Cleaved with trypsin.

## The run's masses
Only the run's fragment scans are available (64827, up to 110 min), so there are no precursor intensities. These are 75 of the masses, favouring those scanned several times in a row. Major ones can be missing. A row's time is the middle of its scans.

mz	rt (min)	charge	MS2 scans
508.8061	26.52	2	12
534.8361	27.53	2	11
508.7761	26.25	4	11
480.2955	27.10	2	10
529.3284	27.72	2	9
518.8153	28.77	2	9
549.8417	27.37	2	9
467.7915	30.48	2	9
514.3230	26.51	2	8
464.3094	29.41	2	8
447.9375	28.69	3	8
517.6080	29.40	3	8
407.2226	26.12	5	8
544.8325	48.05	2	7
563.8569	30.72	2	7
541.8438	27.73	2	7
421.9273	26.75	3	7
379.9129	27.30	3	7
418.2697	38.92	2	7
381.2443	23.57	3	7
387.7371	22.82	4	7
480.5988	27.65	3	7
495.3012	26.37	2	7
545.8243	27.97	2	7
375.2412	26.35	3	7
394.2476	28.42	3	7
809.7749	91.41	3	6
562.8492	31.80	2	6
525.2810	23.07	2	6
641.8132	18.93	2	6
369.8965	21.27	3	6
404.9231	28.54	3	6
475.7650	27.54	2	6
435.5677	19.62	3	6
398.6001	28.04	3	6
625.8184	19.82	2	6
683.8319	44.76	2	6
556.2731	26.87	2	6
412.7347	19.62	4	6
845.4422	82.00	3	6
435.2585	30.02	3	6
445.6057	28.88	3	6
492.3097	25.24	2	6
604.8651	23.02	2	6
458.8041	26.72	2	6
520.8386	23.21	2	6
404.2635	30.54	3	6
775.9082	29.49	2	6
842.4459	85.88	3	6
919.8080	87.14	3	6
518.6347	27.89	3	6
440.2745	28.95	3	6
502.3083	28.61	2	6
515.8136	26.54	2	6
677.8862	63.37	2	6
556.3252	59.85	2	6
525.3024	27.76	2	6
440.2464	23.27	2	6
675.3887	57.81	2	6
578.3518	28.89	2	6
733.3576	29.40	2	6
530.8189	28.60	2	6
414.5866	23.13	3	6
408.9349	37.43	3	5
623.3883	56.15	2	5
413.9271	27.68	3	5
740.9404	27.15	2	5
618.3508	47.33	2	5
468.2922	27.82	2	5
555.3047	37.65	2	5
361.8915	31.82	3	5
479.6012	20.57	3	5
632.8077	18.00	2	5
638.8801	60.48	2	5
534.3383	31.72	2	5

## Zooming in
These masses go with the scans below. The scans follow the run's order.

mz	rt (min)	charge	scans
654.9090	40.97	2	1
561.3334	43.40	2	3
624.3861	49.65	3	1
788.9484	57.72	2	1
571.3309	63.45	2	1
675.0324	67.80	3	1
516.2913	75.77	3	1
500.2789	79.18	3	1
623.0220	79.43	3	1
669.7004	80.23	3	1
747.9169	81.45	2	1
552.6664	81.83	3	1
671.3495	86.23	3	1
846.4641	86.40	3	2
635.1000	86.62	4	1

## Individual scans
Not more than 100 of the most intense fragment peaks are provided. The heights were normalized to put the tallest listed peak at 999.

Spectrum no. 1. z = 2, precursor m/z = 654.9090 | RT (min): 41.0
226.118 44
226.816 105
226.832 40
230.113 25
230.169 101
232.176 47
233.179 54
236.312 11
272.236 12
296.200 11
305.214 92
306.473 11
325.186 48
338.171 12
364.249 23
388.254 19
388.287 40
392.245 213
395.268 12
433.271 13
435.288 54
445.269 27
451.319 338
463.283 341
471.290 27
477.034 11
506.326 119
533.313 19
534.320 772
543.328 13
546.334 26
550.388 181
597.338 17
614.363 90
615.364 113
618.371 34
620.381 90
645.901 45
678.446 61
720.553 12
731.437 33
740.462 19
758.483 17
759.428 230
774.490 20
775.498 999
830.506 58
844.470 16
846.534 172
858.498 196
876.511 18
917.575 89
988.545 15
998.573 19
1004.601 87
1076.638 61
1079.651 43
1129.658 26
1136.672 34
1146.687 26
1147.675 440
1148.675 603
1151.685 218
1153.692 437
Fragment matches: internal-PQ 226.118 | cleaved tag 305.214 | internal-PQV 325.186 | a1 364.249 | y4++ 388.254 | b1 392.245 | a2 435.288 | b2-H2O 445.269 | y1 451.319 | b2 463.283 | a3 506.326 | b3 534.320 | y2 550.388 | prec-H2O++ 645.901 | y3 678.446 | a5 731.437 | b5 759.428 | y4 775.498 | a6 830.506 | y5 846.534 | b6 858.498 | y6 917.575
Best candidate: (+304.21)-SAAPQVK(+304.21)
Confidence: 0.99
Other candidates: n/a

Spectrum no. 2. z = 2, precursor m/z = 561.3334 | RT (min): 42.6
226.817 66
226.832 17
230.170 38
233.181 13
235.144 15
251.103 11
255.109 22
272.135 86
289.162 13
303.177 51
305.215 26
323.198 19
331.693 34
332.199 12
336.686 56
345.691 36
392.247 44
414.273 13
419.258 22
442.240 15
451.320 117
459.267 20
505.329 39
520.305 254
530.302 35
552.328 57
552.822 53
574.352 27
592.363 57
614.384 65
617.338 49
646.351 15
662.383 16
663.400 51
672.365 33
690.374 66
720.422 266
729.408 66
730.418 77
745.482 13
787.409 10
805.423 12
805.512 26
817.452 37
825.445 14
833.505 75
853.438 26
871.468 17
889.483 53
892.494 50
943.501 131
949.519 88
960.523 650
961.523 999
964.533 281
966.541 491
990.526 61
Fragment matches: y2-NH3 272.135 | y2 289.162 | cleaved tag 305.215 | b1 392.247 | y4-NH3 442.240 | y4 459.267 | b2 505.329 | y5 530.302 | prec-H2O++ 552.328 | prec-NH3++ 552.822 | b3-H2O 574.352 | b3 592.363 | y6 617.338 | b4 663.400 | b5 720.422 | y7 730.418 | a6 805.512 | b6 833.505
Best candidate: (+304.21)-SLSAGINR
Confidence: 0.99
Other candidates: n/a

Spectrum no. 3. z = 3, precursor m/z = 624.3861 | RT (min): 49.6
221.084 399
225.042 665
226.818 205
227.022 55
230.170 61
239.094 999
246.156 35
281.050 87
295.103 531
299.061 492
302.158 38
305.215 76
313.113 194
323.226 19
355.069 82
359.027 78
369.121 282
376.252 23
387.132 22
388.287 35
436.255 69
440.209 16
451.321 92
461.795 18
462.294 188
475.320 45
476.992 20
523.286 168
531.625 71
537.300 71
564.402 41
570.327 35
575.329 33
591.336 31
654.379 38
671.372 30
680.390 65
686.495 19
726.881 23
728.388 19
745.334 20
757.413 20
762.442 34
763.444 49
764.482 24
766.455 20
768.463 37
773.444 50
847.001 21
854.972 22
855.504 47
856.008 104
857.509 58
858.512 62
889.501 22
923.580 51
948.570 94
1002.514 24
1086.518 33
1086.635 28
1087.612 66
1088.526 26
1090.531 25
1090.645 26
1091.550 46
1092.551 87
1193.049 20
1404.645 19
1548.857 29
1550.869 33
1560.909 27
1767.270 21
Fragment matches: cleaved tag 305.215 | b1 376.252 | y1 451.321 | b3++ 462.294 | y2 564.402 | b7++ 654.379 | y4 764.482 | b3 923.580 | y6 948.570 | b5-NH3 1090.645
Best candidate: (+304.21)-AK(+304.21)DPSAELK(+304.21)
Confidence: 0.90
Other candidates: n/a

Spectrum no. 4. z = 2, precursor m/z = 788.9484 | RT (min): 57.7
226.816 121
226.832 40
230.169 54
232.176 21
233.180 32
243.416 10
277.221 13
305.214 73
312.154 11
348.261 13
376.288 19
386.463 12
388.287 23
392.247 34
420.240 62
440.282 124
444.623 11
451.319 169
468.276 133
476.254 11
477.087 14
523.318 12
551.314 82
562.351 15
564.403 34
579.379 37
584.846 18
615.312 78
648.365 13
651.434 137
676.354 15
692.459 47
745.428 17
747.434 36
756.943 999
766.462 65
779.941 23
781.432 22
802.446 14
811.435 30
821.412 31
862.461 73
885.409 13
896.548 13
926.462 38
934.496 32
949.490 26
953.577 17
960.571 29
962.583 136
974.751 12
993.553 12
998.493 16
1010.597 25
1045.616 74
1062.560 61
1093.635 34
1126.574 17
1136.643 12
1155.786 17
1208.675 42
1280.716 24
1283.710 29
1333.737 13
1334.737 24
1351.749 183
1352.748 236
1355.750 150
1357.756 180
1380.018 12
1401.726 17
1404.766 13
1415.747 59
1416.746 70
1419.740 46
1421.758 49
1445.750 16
Fragment matches: cleaved tag 305.214 | internal-PVD 312.154 | a1 440.282 | y1 451.319 | b1 468.276 | b2-CH4SO 551.314 | y2 564.403 | b2 615.312 | b3-CH4SO 648.365 | y3 651.434 | b4-CH4SO 747.434 | prec-CH4SO++ 756.943 | y4 766.462 | prec-H2O++ 779.941 | b4 811.435 | b5-CH4SO 862.461 | b5 926.462 | b6-CH4SO 949.490 | y6 962.583 | y7-CH4SO 1045.616 | b7 1126.574
Best candidate: (+304.21)-YM(+15.99)PVDSIK(+304.21)
Confidence: 0.99
Other candidates: n/a

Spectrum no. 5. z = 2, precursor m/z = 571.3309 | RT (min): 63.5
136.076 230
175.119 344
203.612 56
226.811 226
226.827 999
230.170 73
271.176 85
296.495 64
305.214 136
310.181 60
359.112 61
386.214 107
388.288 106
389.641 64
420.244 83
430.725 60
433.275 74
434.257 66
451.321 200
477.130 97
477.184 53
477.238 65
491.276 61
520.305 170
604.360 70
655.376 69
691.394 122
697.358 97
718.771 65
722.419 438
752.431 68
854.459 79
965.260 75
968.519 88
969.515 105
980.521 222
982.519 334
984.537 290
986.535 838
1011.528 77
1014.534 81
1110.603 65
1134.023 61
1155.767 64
Fragment matches: imm Y 136.076 | y1 175.119 | y2-NH3 271.176 | cleaved tag 305.214 | b1 420.244 | b2 491.276 | b3 604.360 | b4 691.394 | y6 722.419 | b5 854.459
Best candidate: (+304.21)-DALSYLR
Confidence: 0.98
Other candidates: n/a

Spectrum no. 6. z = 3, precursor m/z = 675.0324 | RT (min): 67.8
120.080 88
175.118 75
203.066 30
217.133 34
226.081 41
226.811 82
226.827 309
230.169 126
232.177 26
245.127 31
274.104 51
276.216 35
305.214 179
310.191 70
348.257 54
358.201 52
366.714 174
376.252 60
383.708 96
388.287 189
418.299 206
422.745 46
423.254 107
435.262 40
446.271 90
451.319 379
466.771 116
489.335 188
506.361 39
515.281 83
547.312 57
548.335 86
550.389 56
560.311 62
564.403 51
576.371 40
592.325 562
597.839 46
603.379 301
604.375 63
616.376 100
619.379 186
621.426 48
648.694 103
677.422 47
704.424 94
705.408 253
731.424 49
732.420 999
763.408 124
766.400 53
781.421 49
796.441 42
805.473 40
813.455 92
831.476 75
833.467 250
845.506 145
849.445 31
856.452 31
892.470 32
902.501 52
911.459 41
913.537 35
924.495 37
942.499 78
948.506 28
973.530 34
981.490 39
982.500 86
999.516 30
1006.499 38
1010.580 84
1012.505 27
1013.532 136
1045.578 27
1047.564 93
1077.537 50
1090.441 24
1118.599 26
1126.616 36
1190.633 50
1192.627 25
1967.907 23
Fragment matches: y1 175.118 | cleaved tag 305.214 | a1 348.257 | b1 376.252 | y4 446.271 | b3 592.325 | y6 616.376 | b4 705.408 | y7 763.408 | a5 805.473 | y8-CH4SO 813.455 | b5 833.467 | y9-CH4SO 942.499 | y9 1006.499 | y10-CH4SO 1013.532 | y10 1077.537 | y11-CH4SO 1126.616
Best candidate: (+304.21)-ATDIQLAENM(+15.99)GITGLR
Confidence: 0.99
Other candidates: n/a

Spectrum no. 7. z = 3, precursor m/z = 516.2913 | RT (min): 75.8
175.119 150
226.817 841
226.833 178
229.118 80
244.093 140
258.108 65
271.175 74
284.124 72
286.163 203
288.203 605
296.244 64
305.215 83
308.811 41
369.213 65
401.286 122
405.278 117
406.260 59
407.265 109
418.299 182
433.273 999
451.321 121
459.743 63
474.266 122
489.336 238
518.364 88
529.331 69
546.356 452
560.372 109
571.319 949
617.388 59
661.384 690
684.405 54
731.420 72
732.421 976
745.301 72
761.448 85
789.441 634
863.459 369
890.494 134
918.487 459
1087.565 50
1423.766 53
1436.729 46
Fragment matches: y1 175.119 | internal-DL 229.118 | internal-AGD 244.093 | y2-NH3 271.175 | internal-PAD 284.124 | y5++ 286.163 | y2 288.203 | cleaved tag 305.215 | b1 418.299 | y4 474.266 | b2 489.336 | b3 560.372 | y5 571.319 | b4 617.388 | y6 684.405 | b5 732.421 | b6 863.459
Best candidate: (+304.21)-LAAGDMIPADLR
Confidence: 0.99
Other candidates: n/a

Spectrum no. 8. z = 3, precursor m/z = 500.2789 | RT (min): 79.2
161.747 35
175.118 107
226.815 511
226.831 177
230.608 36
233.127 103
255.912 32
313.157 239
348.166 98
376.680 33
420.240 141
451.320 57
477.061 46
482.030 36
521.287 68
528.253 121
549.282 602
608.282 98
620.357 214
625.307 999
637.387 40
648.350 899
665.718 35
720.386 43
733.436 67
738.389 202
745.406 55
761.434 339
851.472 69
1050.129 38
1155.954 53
Fragment matches: y1 175.118 | y4++ 313.157 | y2-NH3 348.166 | b1 420.240 | a2 521.287 | y3 528.253 | b2 549.282 | y4-NH3 608.282 | a3 620.357 | y4 625.307 | b3 648.350 | a4 733.436 | y5 738.389 | b4 761.434 | y6 851.472
Best candidate: (+304.21)-DEVILPYW(+3.99)R
Confidence: 0.90
Other candidates: n/a

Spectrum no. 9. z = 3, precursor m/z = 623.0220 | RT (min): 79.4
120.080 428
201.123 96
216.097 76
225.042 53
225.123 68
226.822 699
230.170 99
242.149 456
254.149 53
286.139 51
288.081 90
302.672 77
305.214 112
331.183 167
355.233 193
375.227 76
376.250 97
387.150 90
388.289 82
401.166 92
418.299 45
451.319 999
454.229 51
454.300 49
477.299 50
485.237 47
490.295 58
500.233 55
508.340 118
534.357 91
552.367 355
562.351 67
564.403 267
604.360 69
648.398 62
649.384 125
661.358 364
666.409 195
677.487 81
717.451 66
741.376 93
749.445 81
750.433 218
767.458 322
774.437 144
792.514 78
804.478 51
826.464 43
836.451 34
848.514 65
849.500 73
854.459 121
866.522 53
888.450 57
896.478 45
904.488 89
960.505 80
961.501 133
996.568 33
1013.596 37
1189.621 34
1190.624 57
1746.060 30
Fragment matches: imm F 120.080 | internal-VT 201.123 | internal-TN 216.097 | b2-NH3 225.123 | b2 242.149 | internal-GDD 288.081 | cleaved tag 305.214 | b3 355.233 | y4-H2O++ 375.227 | internal-VGDD 387.150 | internal-GDDL 401.166 | y1 451.319 | b4 454.300 | y2-H2O 534.357 | y2 552.367 | y3-H2O 648.398 | y3-NH3 649.384 | y3 666.409 | b7 741.376 | y4-H2O 749.445 | y4-NH3 750.433 | y4 767.458 | a8 826.464 | b8-H2O 836.451 | y5-H2O 848.514 | y5-NH3 849.500 | b8 854.459 | y5 866.522 | y6-NH3 996.568 | y6 1013.596
Best candidate: IQLVGDDLFVTNTK(+304.21)
Confidence: 0.99
Other candidates: n/a

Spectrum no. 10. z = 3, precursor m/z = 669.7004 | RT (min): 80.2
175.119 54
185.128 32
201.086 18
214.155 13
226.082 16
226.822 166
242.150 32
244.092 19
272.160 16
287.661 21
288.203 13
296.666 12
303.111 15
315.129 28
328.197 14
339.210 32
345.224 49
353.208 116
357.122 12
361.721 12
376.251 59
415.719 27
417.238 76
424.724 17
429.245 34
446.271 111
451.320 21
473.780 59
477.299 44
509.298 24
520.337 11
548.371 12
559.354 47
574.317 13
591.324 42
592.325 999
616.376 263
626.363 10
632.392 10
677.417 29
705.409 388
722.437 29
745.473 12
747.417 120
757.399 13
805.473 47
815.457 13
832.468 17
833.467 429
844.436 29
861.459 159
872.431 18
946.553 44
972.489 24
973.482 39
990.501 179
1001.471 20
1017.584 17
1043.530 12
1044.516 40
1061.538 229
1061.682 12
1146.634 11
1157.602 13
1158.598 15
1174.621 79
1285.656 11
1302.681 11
Relative to scan 6, this peptide measures about 16.00 Da lighter. Recurring here: that scan's b1, b3, b4, b5, y1, y4 and y6. Moved by the same mass: that scan's y7 to 747.417, y9 to 990.501, y10 to 1061.538.
Fragment matches: y1 175.119 | internal-LA 185.128 | internal-AE 201.086 | internal-IQ-CO 214.155 | internal-EN-H2O 226.082 | internal-IQ 242.150 | internal-EN 244.092 | internal-GIT 272.160 | y2 288.203 | internal-NMG 303.111 | internal-AEN 315.129 | y3-NH3 328.197 | y3 345.224 | b1 376.251 | y4-NH3 429.245 | y4 446.271 | b2 477.299 | y5 559.354 | b3-H2O 574.317 | b3 592.325 | y6 616.376 | a4 677.417 | b4 705.409 | y7 747.417 | a5 805.473 | b5-H2O 815.457 | b5 833.467 | y8-NH3 844.436 | y8 861.459 | b6 946.553 | y9-H2O 972.489 | y9-NH3 973.482 | y9 990.501 | b7 1017.584 | y10-H2O 1043.530 | y10-NH3 1044.516 | y10 1061.538 | b8 1146.634 | y11-NH3 1157.602 | y11-NH3 13C 1158.598 | y11 1174.621 | y12-NH3 1285.656 | y12 1302.681
Best candidate: (+304.21)-ATDIQLAENMGITGLR
Confidence: 0.99
Other candidates: n/a

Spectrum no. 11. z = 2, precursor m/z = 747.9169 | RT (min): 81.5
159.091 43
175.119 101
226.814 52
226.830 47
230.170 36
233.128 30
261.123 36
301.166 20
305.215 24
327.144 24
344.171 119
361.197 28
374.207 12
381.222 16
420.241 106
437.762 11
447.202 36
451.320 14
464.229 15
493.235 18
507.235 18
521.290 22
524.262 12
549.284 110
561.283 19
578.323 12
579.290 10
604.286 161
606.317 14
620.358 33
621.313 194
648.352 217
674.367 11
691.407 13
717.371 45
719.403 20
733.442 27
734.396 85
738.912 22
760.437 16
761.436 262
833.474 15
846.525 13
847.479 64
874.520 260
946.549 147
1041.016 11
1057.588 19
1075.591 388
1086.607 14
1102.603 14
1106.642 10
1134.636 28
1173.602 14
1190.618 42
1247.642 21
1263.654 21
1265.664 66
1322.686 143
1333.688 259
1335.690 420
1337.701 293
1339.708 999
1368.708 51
Against scan 8, this peptide measures about 4.00 Da lighter. Recurring here: that scan's b1, b2, b3, b4 and y1. Moved by the same mass: scan 8's y3 to 524.262, y4 to 621.313, y5 to 734.396, y6 to 847.479.
Fragment matches: imm W 159.091 | y1 175.119 | internal-PY-CO 233.128 | internal-PY 261.123 | cleaved tag 305.215 | y2-NH3 344.171 | y2 361.197 | internal-LPY 374.207 | b1 420.241 | internal-PYW 447.202 | y3-NH3 507.235 | a2 521.290 | y3 524.262 | b2 549.284 | y4-NH3 604.286 | a3 620.358 | y4 621.313 | b3 648.352 | y5-NH3 717.371 | a4 733.442 | y5 734.396 | prec-H2O++ 738.912 | b4 761.436 | a5 846.525 | y6 847.479 | b5 874.520 | y7 946.549 | y8-H2O 1057.588 | y8 1075.591 | a7 1106.642 | b7 1134.636
Best candidate: (+304.21)-DEVILPYWR
Confidence: 0.99
Other candidates: n/a

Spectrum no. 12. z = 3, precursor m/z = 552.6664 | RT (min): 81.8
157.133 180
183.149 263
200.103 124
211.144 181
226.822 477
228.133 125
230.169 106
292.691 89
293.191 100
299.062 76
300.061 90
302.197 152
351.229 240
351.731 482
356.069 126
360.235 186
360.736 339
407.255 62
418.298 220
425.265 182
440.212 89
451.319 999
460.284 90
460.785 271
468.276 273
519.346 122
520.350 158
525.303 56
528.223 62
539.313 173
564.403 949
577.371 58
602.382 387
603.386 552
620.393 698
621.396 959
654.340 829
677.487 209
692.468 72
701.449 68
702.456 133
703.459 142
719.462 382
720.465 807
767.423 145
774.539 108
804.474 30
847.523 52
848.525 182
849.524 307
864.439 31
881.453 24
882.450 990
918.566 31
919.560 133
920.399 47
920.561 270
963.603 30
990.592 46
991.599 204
Fragment matches: y1 451.319 | b1 468.276 | b2 539.313 | y2 564.403 | b3 654.340 | y3 677.487 | b4 767.423 | y4 774.539 | b5-H2O 864.439 | b5 882.450
Best candidate: (+304.21)-YADLDPLLK(+304.21)
Confidence: 0.99
Other candidates: n/a

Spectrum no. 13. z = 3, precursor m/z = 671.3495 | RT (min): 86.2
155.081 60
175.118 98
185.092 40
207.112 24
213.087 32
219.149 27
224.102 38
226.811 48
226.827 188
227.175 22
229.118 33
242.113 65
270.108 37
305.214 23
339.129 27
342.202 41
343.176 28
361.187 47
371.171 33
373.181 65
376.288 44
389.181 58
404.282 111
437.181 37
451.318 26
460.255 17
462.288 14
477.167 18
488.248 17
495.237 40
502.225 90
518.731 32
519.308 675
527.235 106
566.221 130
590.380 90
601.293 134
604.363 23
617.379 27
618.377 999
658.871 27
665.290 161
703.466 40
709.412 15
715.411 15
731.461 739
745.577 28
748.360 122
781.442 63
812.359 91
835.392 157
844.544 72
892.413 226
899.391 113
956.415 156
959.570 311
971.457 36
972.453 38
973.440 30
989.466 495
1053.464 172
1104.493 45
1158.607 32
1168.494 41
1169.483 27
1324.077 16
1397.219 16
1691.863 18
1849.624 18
Fragment matches: internal-PG 155.081 | y1 175.118 | internal-DP-CO 185.092 | internal-DP 213.087 | internal-PGS-H2O 224.102 | internal-LL 227.175 | internal-LD 229.118 | internal-PGS 242.113 | internal-DPG 270.108 | cleaved tag 305.214 | internal-LLD 342.202 | y3-CH4SO 373.181 | a1 376.288 | internal-PGSF 389.181 | b1 404.282 | y3 437.181 | internal-PGSFV 488.248 | y9-CH4SO++ 495.237 | y4-CH4SO 502.225 | b2 519.308 | y9++ 527.235 | y4 566.221 | a3 590.380 | y5-CH4SO 601.293 | b3 618.377 | y5 665.290 | a4 703.466 | b4 731.461 | y6-CH4SO 748.360 | y6 812.359 | y7-CH4SO 835.392 | b5 844.544 | y8-CH4SO 892.413 | y7 899.391 | y8 956.415 | b6 959.570 | y9-CH4SO 989.466 | y9 1053.464 | y10-CH4SO 1104.493 | y10 1168.494
Best candidate: (+304.21)-VDVLLDPGSFVEM(+15.99)DR
Confidence: 0.99
Other candidates: n/a

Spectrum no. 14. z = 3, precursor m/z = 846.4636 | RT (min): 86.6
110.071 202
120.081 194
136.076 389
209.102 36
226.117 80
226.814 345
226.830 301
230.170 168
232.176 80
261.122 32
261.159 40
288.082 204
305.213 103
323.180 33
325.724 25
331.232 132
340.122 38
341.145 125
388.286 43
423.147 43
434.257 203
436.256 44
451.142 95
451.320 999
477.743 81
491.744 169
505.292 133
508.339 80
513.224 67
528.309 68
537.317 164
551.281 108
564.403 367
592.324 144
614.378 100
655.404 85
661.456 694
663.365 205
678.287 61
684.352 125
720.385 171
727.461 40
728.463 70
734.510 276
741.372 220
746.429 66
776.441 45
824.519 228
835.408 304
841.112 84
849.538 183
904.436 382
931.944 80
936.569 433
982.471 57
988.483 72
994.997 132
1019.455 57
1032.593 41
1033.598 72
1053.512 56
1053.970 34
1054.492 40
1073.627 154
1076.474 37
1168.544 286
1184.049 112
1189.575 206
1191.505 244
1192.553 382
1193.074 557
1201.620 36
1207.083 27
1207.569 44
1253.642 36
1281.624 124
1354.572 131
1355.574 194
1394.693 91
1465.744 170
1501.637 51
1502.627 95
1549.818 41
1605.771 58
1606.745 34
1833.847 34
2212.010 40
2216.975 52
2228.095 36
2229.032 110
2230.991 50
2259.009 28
Fragment matches: imm H 110.071 | imm F 120.081 | cleaved tag 305.213 | internal-HSD 340.122 | b1 434.257 | y1 451.320 | b2 505.292 | y7-H2O++ 528.309 | y7++ 537.317 | y2 564.403 | b3 592.324 | b4 663.365 | b5 720.385 | y4 734.510 | y5 849.538 | y6 936.569 | y7 1073.627
Best candidate: (+304.21)-EASAGNFADLLAHSDGLIK(+304.21)
Confidence: 0.99
Other candidates: n/a

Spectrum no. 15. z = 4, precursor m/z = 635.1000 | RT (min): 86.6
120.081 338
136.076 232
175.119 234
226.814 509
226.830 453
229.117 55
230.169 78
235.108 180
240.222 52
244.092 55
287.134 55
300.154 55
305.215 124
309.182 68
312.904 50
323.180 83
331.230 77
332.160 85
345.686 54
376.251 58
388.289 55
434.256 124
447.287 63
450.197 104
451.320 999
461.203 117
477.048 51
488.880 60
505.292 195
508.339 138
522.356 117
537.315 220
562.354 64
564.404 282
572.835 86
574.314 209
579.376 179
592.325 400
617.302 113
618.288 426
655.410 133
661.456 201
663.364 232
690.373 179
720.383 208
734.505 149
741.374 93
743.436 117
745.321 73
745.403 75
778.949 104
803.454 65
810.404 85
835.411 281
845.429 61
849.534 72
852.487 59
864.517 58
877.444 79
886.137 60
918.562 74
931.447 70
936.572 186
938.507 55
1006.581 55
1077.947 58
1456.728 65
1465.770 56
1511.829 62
Same neutral mass as scan 14, in a different charge state and at about the same time. The peaks in common include scan 14's b4, b5, y1, y2, y4, y5, y6 and y7++.
Fragment matches: imm F 120.081 | internal-DL 229.117 | internal-ASAG 287.134 | internal-ADL 300.154 | cleaved tag 305.215 | b1 434.256 | y1 451.320 | b2 505.292 | y7++ 537.315 | y2 564.404 | y8++ 572.835 | b3-H2O 574.314 | b3 592.325 | b4 663.364 | b5 720.383 | y4 734.505 | y11++ 743.436 | y12++ 778.949 | y5 849.534 | y13++ 852.487 | y6-H2O 918.562 | y6 936.572
Best candidate: (+304.21)-EASAGNFADLLAHSDGLIK(+304.21)
Confidence: 0.99
Other candidates: n/a

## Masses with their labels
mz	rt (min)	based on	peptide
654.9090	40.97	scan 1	(+304.21)-SAAPQVK(+304.21)
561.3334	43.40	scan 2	(+304.21)-SLSAGINR
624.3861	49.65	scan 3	(+304.21)-AK(+304.21)DPSAELK(+304.21)
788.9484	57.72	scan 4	(+304.21)-YM(+15.99)PVDSIK(+304.21)
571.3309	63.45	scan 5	(+304.21)-DALSYLR
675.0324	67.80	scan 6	(+304.21)-ATDIQLAENM(+15.99)GITGLR
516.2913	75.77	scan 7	(+304.21)-LAAGDMIPADLR
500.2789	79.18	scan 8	(+304.21)-DEVILPYW(+3.99)R
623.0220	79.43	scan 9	IQLVGDDLFVTNTK(+304.21)
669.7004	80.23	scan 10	(+304.21)-ATDIQLAENMGITGLR
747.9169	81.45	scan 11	(+304.21)-DEVILPYWR
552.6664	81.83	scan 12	(+304.21)-YADLDPLLK(+304.21)
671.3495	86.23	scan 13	(+304.21)-VDVLLDPGSFVEM(+15.99)DR
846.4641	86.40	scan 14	(+304.21)-EASAGNFADLLAHSDGLIK(+304.21)
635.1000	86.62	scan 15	(+304.21)-EASAGNFADLLAHSDGLIK(+304.21)